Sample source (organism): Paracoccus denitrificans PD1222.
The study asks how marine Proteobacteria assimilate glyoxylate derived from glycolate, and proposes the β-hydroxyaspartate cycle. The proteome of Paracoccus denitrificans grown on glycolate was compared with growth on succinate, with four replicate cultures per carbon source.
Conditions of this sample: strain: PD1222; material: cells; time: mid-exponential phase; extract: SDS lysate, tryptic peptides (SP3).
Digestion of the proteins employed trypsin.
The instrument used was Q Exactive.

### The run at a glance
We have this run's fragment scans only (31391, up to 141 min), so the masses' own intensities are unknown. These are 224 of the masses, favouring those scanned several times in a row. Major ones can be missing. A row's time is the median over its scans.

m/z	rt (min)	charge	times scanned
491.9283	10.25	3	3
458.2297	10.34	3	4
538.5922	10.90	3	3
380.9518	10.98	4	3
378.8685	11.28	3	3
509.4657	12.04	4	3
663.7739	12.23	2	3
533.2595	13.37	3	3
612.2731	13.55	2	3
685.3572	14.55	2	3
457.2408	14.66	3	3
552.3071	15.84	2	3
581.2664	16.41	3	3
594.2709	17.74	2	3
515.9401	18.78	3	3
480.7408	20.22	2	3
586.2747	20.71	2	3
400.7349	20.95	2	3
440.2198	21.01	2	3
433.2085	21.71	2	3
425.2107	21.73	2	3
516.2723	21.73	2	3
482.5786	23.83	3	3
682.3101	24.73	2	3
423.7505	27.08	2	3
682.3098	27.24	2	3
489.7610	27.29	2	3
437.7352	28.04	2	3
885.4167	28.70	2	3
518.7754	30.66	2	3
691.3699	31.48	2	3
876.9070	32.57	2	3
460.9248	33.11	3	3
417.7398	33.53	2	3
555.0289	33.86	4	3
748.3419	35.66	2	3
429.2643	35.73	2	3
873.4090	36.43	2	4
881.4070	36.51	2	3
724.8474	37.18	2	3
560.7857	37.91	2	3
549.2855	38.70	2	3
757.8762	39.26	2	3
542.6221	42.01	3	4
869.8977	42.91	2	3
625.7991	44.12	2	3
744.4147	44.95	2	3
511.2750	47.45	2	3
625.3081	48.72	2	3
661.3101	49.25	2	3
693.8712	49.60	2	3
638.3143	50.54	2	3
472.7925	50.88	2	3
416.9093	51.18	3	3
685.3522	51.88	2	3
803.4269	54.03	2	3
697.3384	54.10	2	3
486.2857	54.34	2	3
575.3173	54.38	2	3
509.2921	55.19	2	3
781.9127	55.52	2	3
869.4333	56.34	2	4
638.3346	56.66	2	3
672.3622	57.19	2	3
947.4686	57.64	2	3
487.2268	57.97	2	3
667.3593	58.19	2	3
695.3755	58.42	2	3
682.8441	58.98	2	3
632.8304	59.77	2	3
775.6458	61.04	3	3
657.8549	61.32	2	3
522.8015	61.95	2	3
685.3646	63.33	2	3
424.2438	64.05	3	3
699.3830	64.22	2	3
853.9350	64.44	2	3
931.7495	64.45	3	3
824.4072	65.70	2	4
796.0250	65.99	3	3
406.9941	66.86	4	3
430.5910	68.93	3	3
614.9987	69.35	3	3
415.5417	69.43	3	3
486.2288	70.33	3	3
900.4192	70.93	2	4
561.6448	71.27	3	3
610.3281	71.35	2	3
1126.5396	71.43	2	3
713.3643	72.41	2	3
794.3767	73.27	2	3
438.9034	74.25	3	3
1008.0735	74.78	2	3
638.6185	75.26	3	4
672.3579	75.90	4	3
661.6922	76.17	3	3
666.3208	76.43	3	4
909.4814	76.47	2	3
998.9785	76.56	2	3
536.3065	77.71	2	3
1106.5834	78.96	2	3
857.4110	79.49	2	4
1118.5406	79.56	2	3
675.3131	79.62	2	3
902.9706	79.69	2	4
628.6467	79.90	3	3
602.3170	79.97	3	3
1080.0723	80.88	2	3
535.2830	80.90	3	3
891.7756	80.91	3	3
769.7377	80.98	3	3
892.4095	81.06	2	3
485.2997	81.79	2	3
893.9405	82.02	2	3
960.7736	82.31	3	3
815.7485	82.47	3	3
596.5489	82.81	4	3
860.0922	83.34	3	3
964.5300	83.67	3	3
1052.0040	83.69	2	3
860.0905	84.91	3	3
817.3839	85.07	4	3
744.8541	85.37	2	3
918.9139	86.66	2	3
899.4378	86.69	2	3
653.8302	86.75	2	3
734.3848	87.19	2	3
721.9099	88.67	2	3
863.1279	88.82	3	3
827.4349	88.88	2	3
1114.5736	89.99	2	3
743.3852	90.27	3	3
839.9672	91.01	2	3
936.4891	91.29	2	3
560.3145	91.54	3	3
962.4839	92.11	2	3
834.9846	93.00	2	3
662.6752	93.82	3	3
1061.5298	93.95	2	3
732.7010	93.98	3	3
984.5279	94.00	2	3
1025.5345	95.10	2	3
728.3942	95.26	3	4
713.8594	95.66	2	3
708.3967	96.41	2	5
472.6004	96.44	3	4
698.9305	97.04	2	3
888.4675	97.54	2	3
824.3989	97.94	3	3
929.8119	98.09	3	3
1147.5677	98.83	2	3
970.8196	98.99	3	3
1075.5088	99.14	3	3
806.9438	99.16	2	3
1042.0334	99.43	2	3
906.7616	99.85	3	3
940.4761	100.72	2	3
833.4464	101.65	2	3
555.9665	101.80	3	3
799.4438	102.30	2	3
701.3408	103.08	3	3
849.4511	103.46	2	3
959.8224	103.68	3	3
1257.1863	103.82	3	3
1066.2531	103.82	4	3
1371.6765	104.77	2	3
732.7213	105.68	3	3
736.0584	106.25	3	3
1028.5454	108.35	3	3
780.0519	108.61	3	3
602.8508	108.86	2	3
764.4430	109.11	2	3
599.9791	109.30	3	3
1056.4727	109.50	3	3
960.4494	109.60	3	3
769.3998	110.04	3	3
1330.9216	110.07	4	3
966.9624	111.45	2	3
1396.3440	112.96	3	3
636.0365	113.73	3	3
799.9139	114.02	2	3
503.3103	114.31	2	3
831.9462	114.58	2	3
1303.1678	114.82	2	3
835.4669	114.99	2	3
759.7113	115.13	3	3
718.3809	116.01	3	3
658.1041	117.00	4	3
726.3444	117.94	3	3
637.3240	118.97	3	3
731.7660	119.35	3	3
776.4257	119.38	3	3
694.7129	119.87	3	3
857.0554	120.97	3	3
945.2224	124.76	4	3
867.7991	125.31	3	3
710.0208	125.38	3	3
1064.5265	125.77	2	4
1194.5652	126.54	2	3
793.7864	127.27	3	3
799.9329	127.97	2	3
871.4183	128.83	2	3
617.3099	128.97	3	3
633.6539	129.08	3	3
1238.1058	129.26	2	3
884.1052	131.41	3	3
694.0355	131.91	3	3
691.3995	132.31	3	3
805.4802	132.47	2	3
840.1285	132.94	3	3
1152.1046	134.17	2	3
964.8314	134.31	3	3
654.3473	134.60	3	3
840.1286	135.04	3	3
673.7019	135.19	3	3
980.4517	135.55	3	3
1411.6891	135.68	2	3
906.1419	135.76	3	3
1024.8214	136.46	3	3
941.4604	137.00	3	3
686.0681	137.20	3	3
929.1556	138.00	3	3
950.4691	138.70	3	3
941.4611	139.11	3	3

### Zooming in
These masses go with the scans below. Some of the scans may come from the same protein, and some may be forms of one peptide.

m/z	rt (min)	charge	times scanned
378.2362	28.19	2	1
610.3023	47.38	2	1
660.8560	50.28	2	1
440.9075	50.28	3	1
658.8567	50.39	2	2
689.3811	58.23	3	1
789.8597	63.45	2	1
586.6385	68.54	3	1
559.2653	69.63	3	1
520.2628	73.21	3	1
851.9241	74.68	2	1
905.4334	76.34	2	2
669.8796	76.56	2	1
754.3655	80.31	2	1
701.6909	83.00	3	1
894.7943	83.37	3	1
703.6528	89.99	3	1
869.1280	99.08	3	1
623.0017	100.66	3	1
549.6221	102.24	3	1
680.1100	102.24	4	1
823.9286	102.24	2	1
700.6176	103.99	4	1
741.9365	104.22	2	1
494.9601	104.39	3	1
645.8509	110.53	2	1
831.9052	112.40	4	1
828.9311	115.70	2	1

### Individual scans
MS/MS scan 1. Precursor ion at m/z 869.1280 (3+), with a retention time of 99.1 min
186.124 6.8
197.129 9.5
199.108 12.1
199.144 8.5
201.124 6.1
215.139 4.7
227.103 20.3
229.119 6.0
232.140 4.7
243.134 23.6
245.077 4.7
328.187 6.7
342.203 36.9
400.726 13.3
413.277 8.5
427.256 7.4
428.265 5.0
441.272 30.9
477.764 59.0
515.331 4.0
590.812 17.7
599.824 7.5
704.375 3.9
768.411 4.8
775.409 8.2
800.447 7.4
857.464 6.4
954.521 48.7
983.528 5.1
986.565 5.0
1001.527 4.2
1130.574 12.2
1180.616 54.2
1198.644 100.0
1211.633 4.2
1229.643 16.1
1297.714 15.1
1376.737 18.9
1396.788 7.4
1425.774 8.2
Peak annotations: 186.124 (internal GK); 197.129 (internal VP); 199.108 (internal PE-CO); 201.124 (internal ID-CO); 215.139 (internal LT); 227.103 (internal PE); 229.119 (internal ID); 245.077 (internal DE); 400.726 (y7²⁺); 477.764 (y9²⁺); 515.331 (y4); 590.812 (y11²⁺); 704.375 (b13-H2O²⁺); 800.447 (y7); 857.464 (y8); 954.521 (y9); 983.528 (b9-H2O); 1001.527 (b9); 1130.574 (b10); 1180.616 (y11); 1211.633 (b11-H2O); 1229.643 (b11); 1376.737 (y13); 1425.774 (b13)
Match: EFGKPLTIDEVPVPEPGPGMIQVR - 90%
Source protein: alcohol dehydrogenase (Pden_2367, A1B4L3)
Likely also present: IEVVVPDEQLSLAIGR, charge 2, m/z 869.49; its peaks: 232.140 (y2); 243.134 (b2); 342.203 (b3); 441.272 (b4); 986.565 (y9); 1198.644 (y11); 1297.714 (y12); 1396.788 (y13)

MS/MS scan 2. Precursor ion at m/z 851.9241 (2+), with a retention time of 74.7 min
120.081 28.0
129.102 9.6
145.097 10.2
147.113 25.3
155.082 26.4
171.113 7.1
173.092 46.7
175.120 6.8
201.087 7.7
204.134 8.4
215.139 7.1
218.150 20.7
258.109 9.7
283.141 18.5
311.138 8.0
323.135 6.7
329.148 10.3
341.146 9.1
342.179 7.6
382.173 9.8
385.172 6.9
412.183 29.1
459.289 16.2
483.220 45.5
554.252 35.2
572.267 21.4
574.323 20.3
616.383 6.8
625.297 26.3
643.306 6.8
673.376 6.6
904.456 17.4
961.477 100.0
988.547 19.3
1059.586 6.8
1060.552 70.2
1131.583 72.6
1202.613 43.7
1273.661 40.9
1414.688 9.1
Peak annotations: 129.102 (y1-H2O); 145.097 (a2); 147.113 (y1); 155.082 (b2-H2O); 171.113 (internal AV); 173.092 (b2); 201.087 (internal AE); 218.150 (y2); 258.109 (internal AEG); 329.148 (internal AEGA); 341.146 (b4-H2O); 412.183 (b5-H2O); 459.289 (y4); 483.220 (b6-H2O); 554.252 (b7-H2O); 572.267 (b7); 574.323 (y5); 625.297 (b8-H2O); 643.306 (b8); 904.456 (y8); 961.477 (y9); 1060.552 (y10); 1131.583 (y11); 1202.613 (y12); 1273.661 (y13)
Match: TAEGAAAAVGC[Carbamidomethyl]AVDQIAK - 99%
Source protein: YbaK/prolyl-tRNA synthetase associated region (Pden_2512, A1B505)

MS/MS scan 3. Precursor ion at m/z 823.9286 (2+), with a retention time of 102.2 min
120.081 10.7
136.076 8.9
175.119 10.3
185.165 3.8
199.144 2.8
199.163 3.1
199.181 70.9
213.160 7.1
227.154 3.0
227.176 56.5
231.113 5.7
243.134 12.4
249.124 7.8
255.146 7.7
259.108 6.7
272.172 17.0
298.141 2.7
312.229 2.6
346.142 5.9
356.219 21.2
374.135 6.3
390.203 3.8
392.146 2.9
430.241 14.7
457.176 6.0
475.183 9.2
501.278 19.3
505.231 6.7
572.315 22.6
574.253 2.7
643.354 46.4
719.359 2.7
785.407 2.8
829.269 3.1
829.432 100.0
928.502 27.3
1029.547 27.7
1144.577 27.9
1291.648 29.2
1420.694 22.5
Peak annotations: 120.081 (immonium F); 175.119 (y1); 199.181 (a2); 227.176 (b2); 243.134 (internal LE); 255.146 (y2-NH3); 272.172 (y2); 356.219 (b3); 374.135 (internal EFD-H2O); 390.203 (internal LEF); 392.146 (internal EFD); 430.241 (y4); 501.278 (y5); 505.231 (internal LEFD); 572.315 (y6); 643.354 (y7); 719.359 (b6); 829.432 (y8); 928.502 (y9); 1029.547 (y10); 1144.577 (y11); 1291.648 (y12); 1420.694 (y13)
Match: LLEFDTVWAAAGTPR - 99%
Source protein: YbaK/prolyl-tRNA synthetase associated region (Pden_2512, A1B505)

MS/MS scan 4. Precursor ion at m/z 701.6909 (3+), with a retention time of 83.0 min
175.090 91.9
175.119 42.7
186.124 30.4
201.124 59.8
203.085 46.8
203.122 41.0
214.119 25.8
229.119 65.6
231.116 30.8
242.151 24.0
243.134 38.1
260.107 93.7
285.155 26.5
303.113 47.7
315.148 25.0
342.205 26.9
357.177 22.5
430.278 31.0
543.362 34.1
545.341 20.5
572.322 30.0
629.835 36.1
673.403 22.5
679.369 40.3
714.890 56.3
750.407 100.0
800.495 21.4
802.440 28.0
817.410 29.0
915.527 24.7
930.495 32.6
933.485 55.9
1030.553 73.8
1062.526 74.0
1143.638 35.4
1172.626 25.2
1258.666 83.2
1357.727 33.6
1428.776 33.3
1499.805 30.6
Peak annotations: 175.090 (a2); 175.119 (y1); 186.124 (internal NV-CO); 203.085 (b2); 214.119 (internal NV); 242.151 (internal VAA); 260.107 (b3); 285.155 (internal NVA); 303.113 (internal GMN); 357.177 (internal AAVD); 430.278 (y4); 543.362 (y5); 572.322 (y10²⁺); 629.835 (y11²⁺); 679.369 (y12²⁺); 714.890 (y13²⁺); 750.407 (y14²⁺); 800.495 (y7); 915.527 (y8); 1030.553 (y9); 1143.638 (y10); 1258.666 (y11); 1357.727 (y12); 1428.776 (y13); 1499.805 (y14)
Match: AMGMNVAAVDIDDEKLALAR - 99%
Source protein: alcohol dehydrogenase (Pden_2367, A1B4L3)
Likely also present: DLIEMEQSGILR, charge 2, m/z 702.37; its peaks: 229.119 (b2); 342.205 (b3); 545.341 (y5); 673.403 (y6); 802.440 (y7); 933.485 (y8); 1062.526 (y9)

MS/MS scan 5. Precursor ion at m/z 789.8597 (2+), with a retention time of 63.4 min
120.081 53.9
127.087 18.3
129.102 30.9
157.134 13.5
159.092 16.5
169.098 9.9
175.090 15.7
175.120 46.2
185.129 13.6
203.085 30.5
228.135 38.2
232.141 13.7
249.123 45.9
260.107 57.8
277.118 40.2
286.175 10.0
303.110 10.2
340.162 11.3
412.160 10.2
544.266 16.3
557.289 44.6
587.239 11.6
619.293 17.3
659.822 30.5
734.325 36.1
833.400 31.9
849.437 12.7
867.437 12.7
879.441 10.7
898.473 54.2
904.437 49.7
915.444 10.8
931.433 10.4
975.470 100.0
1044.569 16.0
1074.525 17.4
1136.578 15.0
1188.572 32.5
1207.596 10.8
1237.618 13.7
Against scan 4, this peptide measures about 524.35 Da lighter. Recurring here: scan 4's b2 and b3. Shifted by that mass: scan 4's y10 to 619.293 (y5 here), y11 to 734.325 (y6 here), y12 to 833.400 (y7 here), y13 to 904.437 (y8 here), y14 to 975.470 (y9 here).
Peak annotations: 129.102 (y1-H2O); 175.090 (a2); 203.085 (b2); 260.107 (b3); 587.239 (b6-NH3); 619.293 (y5); 734.325 (y6); 833.400 (y7); 904.437 (y8); 975.470 (y9); 1074.525 (y10); 1188.572 (y11)
Match: AMGMNVAAVDIDDEK - 99%
Source protein: alcohol dehydrogenase (Pden_2367, A1B4L3)

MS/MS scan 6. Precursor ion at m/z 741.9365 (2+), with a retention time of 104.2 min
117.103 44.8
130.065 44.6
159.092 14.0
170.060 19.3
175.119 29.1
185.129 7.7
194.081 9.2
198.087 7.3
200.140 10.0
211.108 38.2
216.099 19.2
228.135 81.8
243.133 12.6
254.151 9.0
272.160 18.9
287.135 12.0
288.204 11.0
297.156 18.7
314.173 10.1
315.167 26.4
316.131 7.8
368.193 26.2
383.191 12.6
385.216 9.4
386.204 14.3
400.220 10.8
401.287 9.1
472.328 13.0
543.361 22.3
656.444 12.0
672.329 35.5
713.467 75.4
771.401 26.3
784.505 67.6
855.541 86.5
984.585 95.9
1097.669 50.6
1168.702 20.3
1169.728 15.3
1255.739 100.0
Peak annotations: 175.119 (y1); 185.129 (internal AL); 198.087 (internal QS-H2O); 200.140 (a2); 211.108 (b2-NH3); 216.099 (internal QS); 228.135 (b2); 243.133 (internal LE); 254.151 (internal SAL-H2O); 272.160 (internal SAL); 287.135 (internal QSA); 288.204 (y2); 297.156 (b3-H2O); 314.173 (internal ALE); 315.167 (b3); 368.193 (b4-H2O); 386.204 (b4); 400.220 (internal QSAL); 401.287 (y3); 472.328 (y4); 543.361 (y5); 656.444 (y6); 713.467 (y7); 784.505 (y8); 855.541 (y9); 984.585 (y10); 1097.669 (y11); 1168.702 (y12); 1255.739 (y13)
Match: VQSALEAAGLAALIR - 99%
Source protein: YbaK/prolyl-tRNA synthetase associated region (Pden_2512, A1B505)

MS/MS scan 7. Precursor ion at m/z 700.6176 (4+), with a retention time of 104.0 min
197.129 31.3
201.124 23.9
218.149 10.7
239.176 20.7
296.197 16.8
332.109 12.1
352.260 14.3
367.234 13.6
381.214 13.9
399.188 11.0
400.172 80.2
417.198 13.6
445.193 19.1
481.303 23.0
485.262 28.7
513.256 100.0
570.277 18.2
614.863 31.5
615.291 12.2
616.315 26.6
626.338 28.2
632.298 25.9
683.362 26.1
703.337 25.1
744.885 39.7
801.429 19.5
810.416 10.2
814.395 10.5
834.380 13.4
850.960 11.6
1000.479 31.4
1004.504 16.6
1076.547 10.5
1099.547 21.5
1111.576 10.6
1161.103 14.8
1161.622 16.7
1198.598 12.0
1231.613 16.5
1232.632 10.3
Peak annotations: 201.124 (b2); 218.149 (y2); 381.214 (y3); 399.188 (b4-H2O); 417.198 (b4); 616.315 (y12²⁺); 744.885 (y15²⁺); 801.429 (y16²⁺); 810.416 (y7); 814.395 (b8); 850.960 (y17²⁺); 1000.479 (b9); 1004.504 (y9); 1099.547 (b10); 1198.598 (b11); 1231.613 (y12)
Match: VTDTKPGDWVVISGIGGLGHMAVQYAK - 90%
Source protein: alcohol dehydrogenase (Pden_2367, A1B4L3)

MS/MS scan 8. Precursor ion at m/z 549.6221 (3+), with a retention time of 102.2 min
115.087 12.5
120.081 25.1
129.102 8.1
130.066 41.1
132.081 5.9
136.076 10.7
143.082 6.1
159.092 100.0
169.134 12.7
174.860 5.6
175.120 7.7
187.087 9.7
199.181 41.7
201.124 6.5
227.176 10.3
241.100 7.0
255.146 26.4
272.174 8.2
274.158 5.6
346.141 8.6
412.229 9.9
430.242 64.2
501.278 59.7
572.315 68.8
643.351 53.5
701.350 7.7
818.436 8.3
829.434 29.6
The same neutral mass as scan 3, at another charge and at about the same time. Recurring here: scan 3's b2, y1, y2, y4, y5, y6, y7 and y8.
Peak annotations: 115.087 (internal AA-CO); 120.081 (immonium F); 143.082 (internal AA); 159.092 (immonium W); 175.120 (y1); 199.181 (a2); 201.124 (internal TV); 227.176 (b2); 255.146 (y2-NH3); 272.174 (y2); 412.229 (y4-H2O); 430.242 (y4); 501.278 (y5); 572.315 (y6); 643.351 (y7); 701.350 (b6-H2O); 818.436 (b7); 829.434 (y8)
Match: LLEFDTVWAAAGTPR - 99%
Source protein: YbaK/prolyl-tRNA synthetase associated region (Pden_2512, A1B505)

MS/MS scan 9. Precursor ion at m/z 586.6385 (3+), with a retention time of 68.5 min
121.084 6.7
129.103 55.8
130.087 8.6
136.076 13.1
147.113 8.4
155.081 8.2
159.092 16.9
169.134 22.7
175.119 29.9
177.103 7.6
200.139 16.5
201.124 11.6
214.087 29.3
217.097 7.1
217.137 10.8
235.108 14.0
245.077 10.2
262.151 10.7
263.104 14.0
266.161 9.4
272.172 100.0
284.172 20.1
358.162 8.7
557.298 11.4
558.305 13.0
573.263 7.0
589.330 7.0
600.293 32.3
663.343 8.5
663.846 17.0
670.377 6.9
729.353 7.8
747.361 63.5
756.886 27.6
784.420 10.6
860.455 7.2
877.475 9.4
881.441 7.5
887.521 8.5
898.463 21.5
Peak annotations: 129.103 (y1-H2O); 130.087 (y1-NH3); 147.113 (y1); 200.139 (b2); 266.161 (y2-H2O); 284.172 (y2); 358.162 (internal LED); 557.298 (b5); 600.293 (y5); 663.343 (b12-H2O²⁺); 670.377 (b6); 729.353 (b13-NH3²⁺); 747.361 (y6); 784.420 (b7); 881.441 (b8-NH3); 898.463 (b8)
Match: AKLEDINNIFGQMHK - 99%
Source protein: alcohol dehydrogenase (Pden_2367, A1B4L3)

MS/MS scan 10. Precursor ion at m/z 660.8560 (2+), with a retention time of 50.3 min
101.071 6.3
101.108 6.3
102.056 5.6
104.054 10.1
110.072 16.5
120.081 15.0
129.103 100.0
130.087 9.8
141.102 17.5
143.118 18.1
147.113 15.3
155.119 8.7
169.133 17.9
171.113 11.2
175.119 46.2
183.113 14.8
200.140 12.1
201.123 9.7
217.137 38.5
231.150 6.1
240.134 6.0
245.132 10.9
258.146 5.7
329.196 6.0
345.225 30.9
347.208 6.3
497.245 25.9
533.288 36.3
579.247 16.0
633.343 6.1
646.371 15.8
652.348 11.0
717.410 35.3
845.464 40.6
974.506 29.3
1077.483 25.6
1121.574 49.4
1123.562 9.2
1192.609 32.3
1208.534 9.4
Peak annotations: 101.071 (immonium Q); 101.108 (a1); 102.056 (immonium E); 104.054 (immonium M); 120.081 (immonium F); 143.118 (internal IG-CO); 171.113 (internal IG); 175.119 (y1); 183.113 (b2-NH3); 200.140 (b2); 329.196 (b3-H2O); 345.225 (y3); 347.208 (b3); 533.288 (y5); 646.371 (y6); 652.348 (p-NH3²⁺); 717.410 (y7); 974.506 (y9); 1121.574 (y10); 1192.609 (y11)
Match: KAFEQAIGMVAR - 99%
Source protein: alcohol dehydrogenase (Pden_2367, A1B4L3)

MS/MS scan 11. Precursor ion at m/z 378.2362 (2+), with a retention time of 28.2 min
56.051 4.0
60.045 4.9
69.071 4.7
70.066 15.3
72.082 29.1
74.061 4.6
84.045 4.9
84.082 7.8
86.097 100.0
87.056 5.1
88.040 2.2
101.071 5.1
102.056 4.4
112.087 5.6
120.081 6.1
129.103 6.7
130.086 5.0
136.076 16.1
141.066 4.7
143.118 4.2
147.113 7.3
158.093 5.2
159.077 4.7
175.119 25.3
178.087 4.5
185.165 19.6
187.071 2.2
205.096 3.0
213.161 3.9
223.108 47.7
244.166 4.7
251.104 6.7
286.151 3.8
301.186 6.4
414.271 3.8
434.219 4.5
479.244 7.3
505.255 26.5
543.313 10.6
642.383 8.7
Peak annotations: 70.066 (immonium P); 72.082 (immonium V); 84.045 (immonium E-H2O); 84.082 (immonium K-NH3); 86.097 (immonium L/I); 102.056 (immonium E); 129.103 (y1-H2O); 130.086 (y1-NH3); 147.113 (y1); 185.165 (a2); 213.161 (b2); 244.166 (y2); 301.186 (y3); 414.271 (y4); 543.313 (y5); 642.383 (y6)
Match: IVEIGPK - 99%
Source protein: Oligopeptide/dipeptide ABC transporter, ATPase subunit (Pden_0235, A1AYK5)

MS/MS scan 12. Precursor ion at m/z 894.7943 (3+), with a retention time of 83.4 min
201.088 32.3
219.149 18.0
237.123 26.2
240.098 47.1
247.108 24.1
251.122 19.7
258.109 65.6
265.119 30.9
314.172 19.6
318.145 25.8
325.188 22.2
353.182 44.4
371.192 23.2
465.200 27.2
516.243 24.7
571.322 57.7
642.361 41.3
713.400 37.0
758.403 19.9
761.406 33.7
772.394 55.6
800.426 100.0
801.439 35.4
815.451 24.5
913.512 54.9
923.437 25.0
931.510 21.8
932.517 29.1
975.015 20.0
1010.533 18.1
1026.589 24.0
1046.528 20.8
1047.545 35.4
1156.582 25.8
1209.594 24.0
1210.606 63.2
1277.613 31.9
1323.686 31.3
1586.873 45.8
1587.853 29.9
Peak annotations: 201.088 (internal EA); 240.098 (b2-H2O); 258.109 (b2); 353.182 (b3-H2O); 371.192 (b3); 516.243 (b4-H2O); 571.322 (y5); 642.361 (y6); 713.400 (y7); 800.426 (y8); 913.512 (y9); 975.015 (y18²⁺); 1010.533 (y19²⁺); 1026.589 (y10); 1156.582 (y21²⁺); 1586.873 (y15)
Match: EQIYEAPQHPYTQALLSAAPEIGR - 90%
Source protein: Oligopeptide/dipeptide ABC transporter, ATPase subunit (Pden_0235, A1AYK5)
Likely also present: YTAELYDGIGLTEDVK, charge 2, m/z 893.95; its peaks: 265.119 (b2); 465.200 (b4); 761.406 (y7); 931.510 (y9); 1209.594 (y11)

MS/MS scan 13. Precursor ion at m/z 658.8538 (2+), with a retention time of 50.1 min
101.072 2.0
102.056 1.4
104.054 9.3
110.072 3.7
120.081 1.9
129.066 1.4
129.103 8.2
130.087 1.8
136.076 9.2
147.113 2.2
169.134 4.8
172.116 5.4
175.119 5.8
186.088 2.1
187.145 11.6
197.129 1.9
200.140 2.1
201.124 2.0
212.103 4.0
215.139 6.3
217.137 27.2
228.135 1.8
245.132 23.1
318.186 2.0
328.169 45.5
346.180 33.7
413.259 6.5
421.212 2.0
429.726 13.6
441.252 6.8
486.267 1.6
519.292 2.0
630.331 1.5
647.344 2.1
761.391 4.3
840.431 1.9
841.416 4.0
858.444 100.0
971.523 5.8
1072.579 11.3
Peak annotations: 101.072 (immonium Q); 104.054 (immonium M); 175.119 (y1); 187.145 (internal LT-CO); 197.129 (internal LT-H2O); 212.103 (internal PN); 215.139 (internal LT); 217.137 (a2); 245.132 (b2); 318.186 (a3); 328.169 (b3-H2O); 346.180 (b3); 421.212 (y8-NH3²⁺); 429.726 (y8²⁺); 441.252 (b4-H2O); 486.267 (y9²⁺); 519.292 (y5); 647.344 (y6); 761.391 (y7); 840.431 (y8-H2O); 841.416 (y8-NH3); 858.444 (y8); 971.523 (y9); 1072.579 (y10)
Match: MLTIPNQSSVAR - 99%
Source protein: NADPH-dependent FMN reductase ArsH (Pden_3133, A1B6S0)

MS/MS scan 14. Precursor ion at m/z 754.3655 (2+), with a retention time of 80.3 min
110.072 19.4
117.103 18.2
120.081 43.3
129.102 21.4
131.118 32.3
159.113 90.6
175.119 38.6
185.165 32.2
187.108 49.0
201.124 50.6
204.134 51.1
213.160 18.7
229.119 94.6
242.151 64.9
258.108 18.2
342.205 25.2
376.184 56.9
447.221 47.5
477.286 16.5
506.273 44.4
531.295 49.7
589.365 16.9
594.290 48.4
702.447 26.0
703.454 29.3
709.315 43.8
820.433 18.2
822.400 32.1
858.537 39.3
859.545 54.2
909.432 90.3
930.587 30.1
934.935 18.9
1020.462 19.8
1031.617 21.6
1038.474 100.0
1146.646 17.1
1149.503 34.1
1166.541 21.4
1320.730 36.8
Peak annotations: 120.081 (immonium F); 129.102 (y1-H2O); 187.108 (y2-NH3); 201.124 (a2); 204.134 (y2); 229.119 (b2); 242.151 (internal LQ); 258.108 (internal QE); 342.205 (b3); 376.184 (y4); 447.221 (y5); 594.290 (y6); 709.315 (y7); 822.400 (y8); 909.432 (y9); 1020.462 (y10-H2O); 1038.474 (y10); 1149.503 (y11-NH3); 1166.541 (y11)
Match: LDLQESLDFAGDGK - 99%
Source protein: alcohol dehydrogenase (Pden_2367, A1B4L3)

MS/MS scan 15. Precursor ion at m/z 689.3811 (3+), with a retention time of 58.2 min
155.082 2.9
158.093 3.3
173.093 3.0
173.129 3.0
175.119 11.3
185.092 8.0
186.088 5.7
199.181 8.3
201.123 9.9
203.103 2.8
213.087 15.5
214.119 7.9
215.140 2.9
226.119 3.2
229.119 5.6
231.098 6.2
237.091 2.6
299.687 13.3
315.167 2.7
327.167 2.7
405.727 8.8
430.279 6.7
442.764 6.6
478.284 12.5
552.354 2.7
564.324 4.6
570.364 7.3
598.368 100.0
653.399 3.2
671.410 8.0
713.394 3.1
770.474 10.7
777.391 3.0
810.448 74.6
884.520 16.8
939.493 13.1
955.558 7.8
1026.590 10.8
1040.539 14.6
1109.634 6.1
Peak annotations: 155.082 (internal AT-H2O); 158.093 (y1-NH3); 173.093 (internal AT); 173.129 (internal TV-CO); 175.119 (y1); 185.092 (internal PD-CO); 186.088 (internal NA); 201.123 (internal TV); 203.103 (internal TE-CO); 213.087 (internal PD); 214.119 (internal VN); 231.098 (internal TE); 299.687 (y6²⁺); 315.167 (internal TVN); 405.727 (y8²⁺); 430.279 (y4); 442.764 (b9²⁺); 478.284 (b10²⁺); 552.354 (b6-H2O); 564.324 (b12²⁺); 570.364 (b6); 598.368 (y6); 653.399 (b7-H2O); 671.410 (b7); 713.394 (y7); 770.474 (b8); 810.448 (y8); 884.520 (b9); 939.493 (y9); 955.558 (b10); 1026.590 (b11); 1040.539 (y10); 1109.634 (b12-H2O)
Match: KLGATVTVNAATEPDPAAAIR - 99%
Source protein: alcohol dehydrogenase (Pden_2367, A1B4L3)

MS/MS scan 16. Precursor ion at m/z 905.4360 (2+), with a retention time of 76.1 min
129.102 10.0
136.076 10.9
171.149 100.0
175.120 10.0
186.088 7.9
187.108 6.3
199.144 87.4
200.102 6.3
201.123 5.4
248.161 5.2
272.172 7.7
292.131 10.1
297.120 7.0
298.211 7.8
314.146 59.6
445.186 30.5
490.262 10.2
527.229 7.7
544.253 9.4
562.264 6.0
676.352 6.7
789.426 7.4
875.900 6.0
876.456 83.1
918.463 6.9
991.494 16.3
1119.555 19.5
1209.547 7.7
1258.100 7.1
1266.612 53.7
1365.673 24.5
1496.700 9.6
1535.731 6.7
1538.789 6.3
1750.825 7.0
Peak annotations: 136.076 (immonium Y); 175.120 (y1); 186.088 (b2); 200.102 (internal AQ); 201.123 (internal SL); 272.172 (y2); 297.120 (b3-NH3); 314.146 (b3); 445.186 (b4); 527.229 (b5-NH3); 544.253 (b5); 876.456 (y8); 991.494 (y9); 1119.555 (y10); 1266.612 (y11); 1365.673 (y12); 1496.700 (y13)
Match: NAQMVFQDPYGSLSPR - 99%
Source protein: Oligopeptide/dipeptide ABC transporter, ATPase subunit (Pden_0235, A1AYK5)

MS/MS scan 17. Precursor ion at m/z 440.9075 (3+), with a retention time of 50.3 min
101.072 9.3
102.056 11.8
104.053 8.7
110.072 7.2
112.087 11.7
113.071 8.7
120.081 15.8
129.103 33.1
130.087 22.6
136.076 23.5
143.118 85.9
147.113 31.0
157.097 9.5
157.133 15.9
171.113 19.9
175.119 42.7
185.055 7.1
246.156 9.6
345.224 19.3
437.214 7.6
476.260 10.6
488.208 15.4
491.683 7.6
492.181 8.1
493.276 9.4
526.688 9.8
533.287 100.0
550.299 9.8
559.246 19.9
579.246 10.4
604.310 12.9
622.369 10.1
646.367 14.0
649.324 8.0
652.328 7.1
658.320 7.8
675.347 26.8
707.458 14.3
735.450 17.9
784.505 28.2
Same neutral mass as scan 10, at another charge and at about the same time. Recurring here: scan 10's y1, y3, y5 and y6.
Peak annotations: 101.072 (immonium Q); 102.056 (immonium E); 104.053 (immonium M); 112.087 (immonium R-NH3); 120.081 (immonium F); 175.119 (y1); 246.156 (y2); 345.224 (y3); 533.287 (y5); 604.310 (b5); 646.367 (y6); 658.320 (b6-NH3); 675.347 (b6)
Match: KAFEQAIGMVAR - 99%
Source protein: alcohol dehydrogenase (Pden_2367, A1B4L3)

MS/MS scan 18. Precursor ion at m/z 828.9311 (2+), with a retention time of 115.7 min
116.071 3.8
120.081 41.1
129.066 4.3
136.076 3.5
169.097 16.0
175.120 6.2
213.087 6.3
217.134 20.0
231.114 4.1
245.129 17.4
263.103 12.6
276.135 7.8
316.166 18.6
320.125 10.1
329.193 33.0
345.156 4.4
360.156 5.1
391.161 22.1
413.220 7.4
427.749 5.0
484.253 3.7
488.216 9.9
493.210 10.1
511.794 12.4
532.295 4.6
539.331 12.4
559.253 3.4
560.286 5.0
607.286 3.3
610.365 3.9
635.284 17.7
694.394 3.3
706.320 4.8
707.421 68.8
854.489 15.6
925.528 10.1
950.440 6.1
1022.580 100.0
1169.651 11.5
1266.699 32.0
Peak annotations: 120.081 (immonium F); 129.066 (b2); 169.097 (internal PA); 175.120 (y1); 213.087 (internal DP); 217.134 (internal PF-CO); 245.129 (internal PF); 263.103 (internal FD); 276.135 (b3); 316.166 (internal FPA); 320.125 (internal GFD); 329.193 (y3); 360.156 (internal FDP); 391.161 (b4); 413.220 (internal PFPA); 427.749 (y8²⁺); 484.253 (internal PAFPA); 488.216 (b5); 511.794 (y10²⁺); 539.331 (y5); 560.286 (internal PFPAF); 607.286 (a6); 610.365 (y6); 635.284 (b6); 707.421 (y7); 854.489 (y8); 925.528 (y9); 950.440 (b9); 1022.580 (y10); 1169.651 (y11); 1266.699 (y12)
Match: AGFDPFPAFPAPIPGR - 99%
Source protein: Arginase (Pden_2047, A1B3P5)

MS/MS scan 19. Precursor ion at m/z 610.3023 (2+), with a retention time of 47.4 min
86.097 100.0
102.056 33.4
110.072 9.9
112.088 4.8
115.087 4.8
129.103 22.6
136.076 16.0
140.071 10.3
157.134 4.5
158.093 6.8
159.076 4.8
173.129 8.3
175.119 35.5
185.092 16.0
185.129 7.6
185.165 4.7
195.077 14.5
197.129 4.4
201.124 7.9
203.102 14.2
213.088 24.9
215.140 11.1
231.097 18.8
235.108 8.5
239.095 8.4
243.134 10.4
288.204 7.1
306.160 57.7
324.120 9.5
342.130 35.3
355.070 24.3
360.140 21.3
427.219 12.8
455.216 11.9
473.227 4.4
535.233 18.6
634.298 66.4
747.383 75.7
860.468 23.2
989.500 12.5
Peak annotations: 86.097 (immonium L/I); 102.056 (a1); 112.088 (immonium R-NH3); 158.093 (y1-NH3); 175.119 (y1); 203.102 (a2); 213.088 (b2-H2O); 215.140 (internal EI-CO); 231.097 (b2); 243.134 (internal EI); 306.160 (y2); 342.130 (b3-H2O); 360.140 (b3); 455.216 (b4-H2O); 473.227 (b4); 535.233 (y4); 634.298 (y5); 747.383 (y6); 860.468 (y7); 989.500 (y8)
Match: ETEIIVNDMR - 99%
Source protein: Arginase (Pden_2047, A1B3P5)

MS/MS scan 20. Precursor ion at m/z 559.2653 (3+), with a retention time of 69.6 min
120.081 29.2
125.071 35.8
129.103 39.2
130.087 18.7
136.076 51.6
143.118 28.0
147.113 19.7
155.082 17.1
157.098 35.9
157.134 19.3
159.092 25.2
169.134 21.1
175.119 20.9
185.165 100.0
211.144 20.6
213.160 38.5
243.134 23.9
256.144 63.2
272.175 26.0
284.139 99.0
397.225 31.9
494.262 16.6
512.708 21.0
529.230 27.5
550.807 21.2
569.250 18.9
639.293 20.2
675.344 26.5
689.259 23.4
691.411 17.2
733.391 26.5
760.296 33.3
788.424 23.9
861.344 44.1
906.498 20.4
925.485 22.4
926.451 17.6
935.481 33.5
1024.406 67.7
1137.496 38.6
Peak annotations: 129.103 (a2); 136.076 (immonium Y); 157.098 (b2); 159.092 (immonium W); 175.119 (y1); 397.225 (internal PWL); 512.708 (y8²⁺); 529.230 (y4); 569.250 (y9²⁺); 689.259 (y5); 760.296 (y6); 861.344 (y7); 1024.406 (y8); 1137.496 (y9)
Match: VGVPWLYTAC[Carbamidomethyl]GHC[Carbamidomethyl]R - 99%
Source protein: alcohol dehydrogenase (Pden_2367, A1B4L3)

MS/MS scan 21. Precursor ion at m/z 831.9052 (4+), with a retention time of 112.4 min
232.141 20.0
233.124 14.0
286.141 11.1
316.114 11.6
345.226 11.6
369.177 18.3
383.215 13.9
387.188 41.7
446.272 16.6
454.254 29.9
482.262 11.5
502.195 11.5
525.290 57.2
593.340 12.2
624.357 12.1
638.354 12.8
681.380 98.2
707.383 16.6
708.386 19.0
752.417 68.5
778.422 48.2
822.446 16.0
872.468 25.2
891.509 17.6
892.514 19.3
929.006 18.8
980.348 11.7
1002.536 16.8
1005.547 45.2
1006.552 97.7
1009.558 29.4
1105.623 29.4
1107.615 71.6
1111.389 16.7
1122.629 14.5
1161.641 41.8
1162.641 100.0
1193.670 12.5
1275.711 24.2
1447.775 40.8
Peak annotations: 316.114 (internal EEG); 383.215 (y3); 454.254 (y4); 525.290 (y5); 624.357 (y6); 681.380 (y7); 752.417 (y8); 872.468 (y19²⁺); 929.006 (y20²⁺); 980.348 (b10); 1002.536 (y21²⁺); 1009.558 (y11); 1105.623 (y12-NH3); 1107.615 (y23²⁺); 1111.389 (b11); 1122.629 (y12); 1193.670 (y13)
Match: ASGC[Carbamidomethyl]SAMEEGMPIFLGGDHALALGSLAGVAAHAR - 90%
Source protein: Arginase (Pden_2047, A1B3P5)

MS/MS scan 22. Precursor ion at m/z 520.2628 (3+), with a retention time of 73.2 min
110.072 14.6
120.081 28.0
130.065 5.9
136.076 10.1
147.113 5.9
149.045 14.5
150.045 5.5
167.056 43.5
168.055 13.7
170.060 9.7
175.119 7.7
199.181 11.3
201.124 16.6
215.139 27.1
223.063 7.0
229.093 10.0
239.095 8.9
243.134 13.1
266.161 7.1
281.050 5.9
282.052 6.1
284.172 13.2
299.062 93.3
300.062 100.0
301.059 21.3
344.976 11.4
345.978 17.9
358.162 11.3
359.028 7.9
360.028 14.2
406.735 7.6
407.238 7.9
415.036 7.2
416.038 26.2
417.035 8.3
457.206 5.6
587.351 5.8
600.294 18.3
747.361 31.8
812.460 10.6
Against scan 9, this peptide measures about 199.13 Da lighter. The peaks in common include that scan's y1, y2, y5 and y6. Shifted by that mass: that scan's b5 to 358.162 (b3 here).
Peak annotations: 110.072 (immonium H); 120.081 (immonium F); 147.113 (y1); 215.139 (a2); 243.134 (b2); 266.161 (y2-H2O); 284.172 (y2); 358.162 (b3); 457.206 (internal DINN); 600.294 (y5); 747.361 (y6)
Match: LEDINNIFGQMHK - 99%
Source protein: alcohol dehydrogenase (Pden_2367, A1B4L3)

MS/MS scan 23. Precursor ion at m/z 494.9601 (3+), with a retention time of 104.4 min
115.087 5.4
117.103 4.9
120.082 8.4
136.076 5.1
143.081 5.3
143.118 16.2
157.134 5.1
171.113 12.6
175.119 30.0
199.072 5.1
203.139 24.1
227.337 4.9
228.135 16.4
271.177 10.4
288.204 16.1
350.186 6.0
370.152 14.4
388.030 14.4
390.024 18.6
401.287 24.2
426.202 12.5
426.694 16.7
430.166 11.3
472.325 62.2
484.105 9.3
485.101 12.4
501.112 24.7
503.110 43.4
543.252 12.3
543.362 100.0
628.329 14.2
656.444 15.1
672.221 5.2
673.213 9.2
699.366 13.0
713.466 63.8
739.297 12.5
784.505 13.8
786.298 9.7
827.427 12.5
The same neutral mass as scan 6, at another charge and at about the same time. The peaks in common include that scan's y1, y2, y3, y4, y5, y6, y7 and y8.
Peak annotations: 115.087 (internal AA-CO); 143.081 (internal AA); 143.118 (internal GL-CO); 171.113 (internal GL); 175.119 (y1); 228.135 (b2); 271.177 (y2-NH3); 288.204 (y2); 401.287 (y3); 472.325 (y4); 543.362 (y5); 628.329 (b6); 656.444 (y6); 699.366 (b7); 713.466 (y7); 784.505 (y8); 827.427 (b9)
Match: VQSALEAAGLAALIR - 99%
Source protein: YbaK/prolyl-tRNA synthetase associated region (Pden_2512, A1B505)

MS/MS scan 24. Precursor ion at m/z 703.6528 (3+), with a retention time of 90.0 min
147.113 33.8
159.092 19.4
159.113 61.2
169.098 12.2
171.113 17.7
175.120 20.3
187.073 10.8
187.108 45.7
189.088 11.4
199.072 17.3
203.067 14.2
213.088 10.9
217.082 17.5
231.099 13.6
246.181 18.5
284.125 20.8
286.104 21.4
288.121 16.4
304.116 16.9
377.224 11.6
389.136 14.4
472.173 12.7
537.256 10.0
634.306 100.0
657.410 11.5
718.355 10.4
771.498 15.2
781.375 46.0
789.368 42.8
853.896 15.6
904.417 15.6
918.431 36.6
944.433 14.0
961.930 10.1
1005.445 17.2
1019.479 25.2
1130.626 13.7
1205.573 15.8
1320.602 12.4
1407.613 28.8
Peak annotations: 147.113 (y1); 159.092 (immonium W); 159.113 (a2); 169.098 (b2-H2O); 171.113 (internal GL); 187.073 (internal EG); 187.108 (b2); 189.088 (internal DT-CO); 199.072 (internal DT-H2O); 203.067 (internal SD); 213.088 (internal TE-H2O); 217.082 (internal DT); 231.099 (internal TE); 246.181 (y2); 284.125 (b3-H2O); 286.104 (internal SDT-H2O); 288.121 (internal TEG); 304.116 (internal SDT); 377.224 (y3); 537.256 (y4); 634.306 (y5); 781.375 (y6); 789.368 (b8); 853.896 (y14²⁺); 904.417 (y15²⁺); 918.431 (y7); 961.930 (y16²⁺); 1005.445 (y17²⁺); 1019.479 (y8); 1205.573 (y9); 1320.602 (y10); 1407.613 (y11)
Match: VSDTEGLSDWTHFPC[Carbamidomethyl]MVK - 90%

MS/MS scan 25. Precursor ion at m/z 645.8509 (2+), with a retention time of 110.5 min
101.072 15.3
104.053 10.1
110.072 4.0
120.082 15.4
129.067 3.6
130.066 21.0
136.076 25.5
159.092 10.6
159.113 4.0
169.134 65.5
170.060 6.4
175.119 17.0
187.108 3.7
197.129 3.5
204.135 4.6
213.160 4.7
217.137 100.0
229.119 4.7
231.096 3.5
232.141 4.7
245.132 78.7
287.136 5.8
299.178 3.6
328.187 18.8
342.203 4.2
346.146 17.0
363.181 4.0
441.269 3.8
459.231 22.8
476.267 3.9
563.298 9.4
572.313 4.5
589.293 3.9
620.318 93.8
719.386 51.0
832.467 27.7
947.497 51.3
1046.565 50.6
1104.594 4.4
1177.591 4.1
Peak annotations: 104.053 (immonium M); 175.119 (y1); 213.160 (internal LV); 217.137 (a2); 229.119 (internal DL); 232.141 (y2); 245.132 (b2); 328.187 (internal VDL); 346.146 (internal MVD); 363.181 (y3); 459.231 (b4); 476.267 (y4); 563.298 (y5); 572.313 (b5); 620.318 (y6); 719.386 (y7); 832.467 (y8); 947.497 (y9); 1046.565 (y10)
Match: LMVDLVGSLMGR - 99%
Source protein: Arginase (Pden_2047, A1B3P5)

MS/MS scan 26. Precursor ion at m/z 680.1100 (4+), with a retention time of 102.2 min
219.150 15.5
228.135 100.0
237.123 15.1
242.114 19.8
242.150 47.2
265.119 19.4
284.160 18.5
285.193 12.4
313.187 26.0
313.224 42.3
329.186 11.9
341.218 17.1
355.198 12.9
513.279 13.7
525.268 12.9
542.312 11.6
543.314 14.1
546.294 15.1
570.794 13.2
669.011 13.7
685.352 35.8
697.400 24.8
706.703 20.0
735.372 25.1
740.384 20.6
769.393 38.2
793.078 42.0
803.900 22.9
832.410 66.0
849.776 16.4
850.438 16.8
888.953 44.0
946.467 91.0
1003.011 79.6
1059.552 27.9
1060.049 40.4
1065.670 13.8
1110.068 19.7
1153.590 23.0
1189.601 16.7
Peak annotations: 228.135 (b3); 242.150 (internal AGL); 313.187 (internal AGLA); 313.224 (a4); 341.218 (b4); 513.279 (y10²⁺); 570.794 (y11²⁺); 669.011 (y19³⁺); 697.400 (y7); 706.703 (y20³⁺); 735.372 (y14²⁺); 740.384 (y21³⁺); 769.393 (y22³⁺); 793.078 (y23³⁺); 803.900 (y15²⁺); 832.410 (y16²⁺); 849.776 (y25³⁺); 888.953 (y17²⁺); 946.467 (y18²⁺); 1003.011 (y19²⁺); 1059.552 (y20²⁺); 1060.049 (y20²⁺ M+1); 1110.068 (y21²⁺); 1153.590 (y22²⁺)
Match: VAGLASTLIDLGHTVEDRGDLSPAPGR - 99%
Source protein: Arginase (Pden_2047, A1B3P5)

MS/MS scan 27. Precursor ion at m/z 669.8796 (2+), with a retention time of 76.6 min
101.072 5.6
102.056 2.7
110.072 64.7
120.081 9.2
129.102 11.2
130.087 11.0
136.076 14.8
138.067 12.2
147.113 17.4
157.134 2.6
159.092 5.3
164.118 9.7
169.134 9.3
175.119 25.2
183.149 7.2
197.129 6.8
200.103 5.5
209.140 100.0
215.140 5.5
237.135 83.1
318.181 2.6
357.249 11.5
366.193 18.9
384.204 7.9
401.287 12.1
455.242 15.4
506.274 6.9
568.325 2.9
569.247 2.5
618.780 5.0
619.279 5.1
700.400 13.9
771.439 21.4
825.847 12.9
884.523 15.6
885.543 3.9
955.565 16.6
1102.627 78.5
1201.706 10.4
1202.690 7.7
Peak annotations: 110.072 (immonium H); 120.081 (immonium F); 175.119 (y1); 209.140 (a2); 237.135 (b2); 318.181 (internal VFA); 366.193 (b3-H2O); 384.204 (b3); 401.287 (y3); 455.242 (b4); 568.325 (b5); 700.400 (y6); 771.439 (y7); 884.523 (y8); 955.565 (y9); 1102.627 (y10); 1201.706 (y11)
Match: HVFAIAPSDLIR - 99%
Source protein: YbaK/prolyl-tRNA synthetase associated region (Pden_2512, A1B505)

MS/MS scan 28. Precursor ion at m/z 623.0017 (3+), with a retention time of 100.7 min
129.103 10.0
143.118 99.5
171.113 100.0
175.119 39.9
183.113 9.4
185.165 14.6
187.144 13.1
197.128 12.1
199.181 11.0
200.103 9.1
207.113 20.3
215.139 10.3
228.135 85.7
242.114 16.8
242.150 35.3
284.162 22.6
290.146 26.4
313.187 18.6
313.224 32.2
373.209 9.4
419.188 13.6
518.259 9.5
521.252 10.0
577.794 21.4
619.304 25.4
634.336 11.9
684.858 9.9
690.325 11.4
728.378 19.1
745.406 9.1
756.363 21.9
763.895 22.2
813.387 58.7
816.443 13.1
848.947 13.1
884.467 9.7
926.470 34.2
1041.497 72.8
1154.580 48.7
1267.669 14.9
Relative to scan 26, this peptide measures about 850.43 Da lighter. Shared peaks include scan 26's b3. Moved by the same mass, divided by the ion's charge: that scan's y18²⁺ to 521.252 (y9²⁺ here), y19²⁺ to 577.794 (y10²⁺ here), y20²⁺ to 634.336 (y11²⁺ here), y21²⁺ to 684.858 (y12²⁺ here), y22²⁺ to 728.378 (y13²⁺ here).
Peak annotations: 143.118 (a2); 171.113 (b2); 175.119 (y1); 187.144 (internal TL-CO); 197.128 (internal TL-H2O); 215.139 (internal TL); 228.135 (b3); 242.150 (internal AGL); 290.146 (y2); 313.187 (internal AGLA); 373.209 (internal LAST); 419.188 (y3); 518.259 (y4); 521.252 (y9²⁺); 577.794 (y10²⁺); 619.304 (y5); 634.336 (y11²⁺); 684.858 (y12²⁺); 728.378 (y13²⁺); 756.363 (y6); 763.895 (y14²⁺); 813.387 (y7); 848.947 (y16²⁺); 884.467 (y17²⁺); 926.470 (y8); 1041.497 (y9); 1154.580 (y10); 1267.669 (y11)
Match: VAGLASTLIDLGHTVEDR - 99%
Source protein: Arginase (Pden_2047, A1B3P5)

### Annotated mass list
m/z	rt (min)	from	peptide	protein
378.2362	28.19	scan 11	IVEIGPK	Oligopeptide/dipeptide ABC transporter, ATPase subunit (A1AYK5)
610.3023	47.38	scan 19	ETEIIVNDMR	Arginase (A1B3P5)
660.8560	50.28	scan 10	KAFEQAIGMVAR	alcohol dehydrogenase (A1B4L3)
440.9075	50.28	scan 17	KAFEQAIGMVAR	alcohol dehydrogenase (A1B4L3)
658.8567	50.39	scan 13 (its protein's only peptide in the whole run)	MLTIPNQSSVAR	NADPH-dependent FMN reductase ArsH (A1B6S0) (rests on one peptide)
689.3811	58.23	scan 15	KLGATVTVNAATEPDPAAAIR	alcohol dehydrogenase (A1B4L3)
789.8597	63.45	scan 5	AMGMNVAAVDIDDEK	alcohol dehydrogenase (A1B4L3)
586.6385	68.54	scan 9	AKLEDINNIFGQMHK	alcohol dehydrogenase (A1B4L3)
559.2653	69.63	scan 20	VGVPWLYTAC[Carbamidomethyl]GHC[Carbamidomethyl]R	alcohol dehydrogenase (A1B4L3)
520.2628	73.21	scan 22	LEDINNIFGQMHK	alcohol dehydrogenase (A1B4L3)
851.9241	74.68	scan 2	TAEGAAAAVGC[Carbamidomethyl]AVDQIAK	YbaK/prolyl-tRNA synthetase associated region (A1B505)
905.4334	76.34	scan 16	NAQMVFQDPYGSLSPR	Oligopeptide/dipeptide ABC transporter, ATPase subunit (A1AYK5)
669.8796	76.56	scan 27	HVFAIAPSDLIR	YbaK/prolyl-tRNA synthetase associated region (A1B505)
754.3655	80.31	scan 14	LDLQESLDFAGDGK	alcohol dehydrogenase (A1B4L3)
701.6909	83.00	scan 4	AMGMNVAAVDIDDEKLALAR	alcohol dehydrogenase (A1B4L3)
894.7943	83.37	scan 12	EQIYEAPQHPYTQALLSAAPEIGR	Oligopeptide/dipeptide ABC transporter, ATPase subunit (A1AYK5)
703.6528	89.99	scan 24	VSDTEGLSDWTHFPC[Carbamidomethyl]MVK	-
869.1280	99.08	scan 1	EFGKPLTIDEVPVPEPGPGMIQVR	alcohol dehydrogenase (A1B4L3)
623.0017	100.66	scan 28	VAGLASTLIDLGHTVEDR	Arginase (A1B3P5)
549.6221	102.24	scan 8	LLEFDTVWAAAGTPR	YbaK/prolyl-tRNA synthetase associated region (A1B505)
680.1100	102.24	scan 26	VAGLASTLIDLGHTVEDRGDLSPAPGR	Arginase (A1B3P5)
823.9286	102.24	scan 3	LLEFDTVWAAAGTPR	YbaK/prolyl-tRNA synthetase associated region (A1B505)
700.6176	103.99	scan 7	VTDTKPGDWVVISGIGGLGHMAVQYAK	alcohol dehydrogenase (A1B4L3)
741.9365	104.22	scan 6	VQSALEAAGLAALIR	YbaK/prolyl-tRNA synthetase associated region (A1B505)
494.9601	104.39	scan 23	VQSALEAAGLAALIR	YbaK/prolyl-tRNA synthetase associated region (A1B505)
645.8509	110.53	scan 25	LMVDLVGSLMGR	Arginase (A1B3P5)
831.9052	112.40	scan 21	ASGC[Carbamidomethyl]SAMEEGMPIFLGGDHALALGSLAGVAAHAR	Arginase (A1B3P5)
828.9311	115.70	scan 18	AGFDPFPAFPAPIPGR	Arginase (A1B3P5)

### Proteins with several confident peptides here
- Scans 1, 4, 5, 7, 9, 10, 14, 15, 17, 20 and 22: 10 peptides of alcohol dehydrogenase (Pden_2367, A1B4L3). These scans cover residues 12-35, 87-100, 163-230, 248-259, 296-309 and 317-331 of its 344 residues.
- Scans 2, 3, 6, 8, 23 and 27: 4 peptides of YbaK/prolyl-tRNA synthetase associated region (Pden_2512, A1B505). These scans cover residues 8-22, 30-47 and 119-145 of its 156 residues.
- Scans 11, 12 and 16: 3 peptides of Oligopeptide/dipeptide ABC transporter, ATPase subunit (Pden_0235, A1AYK5). These scans cover residues 94-109 and 235-265 of its 337 residues.
- Scans 18, 19, 21, 25, 26 and 28: 6 peptides of Arginase (Pden_2047, A1B3P5). These scans cover residues 29-55, 79-112, 152-167, 187-196 and 285-296 of its 306 residues.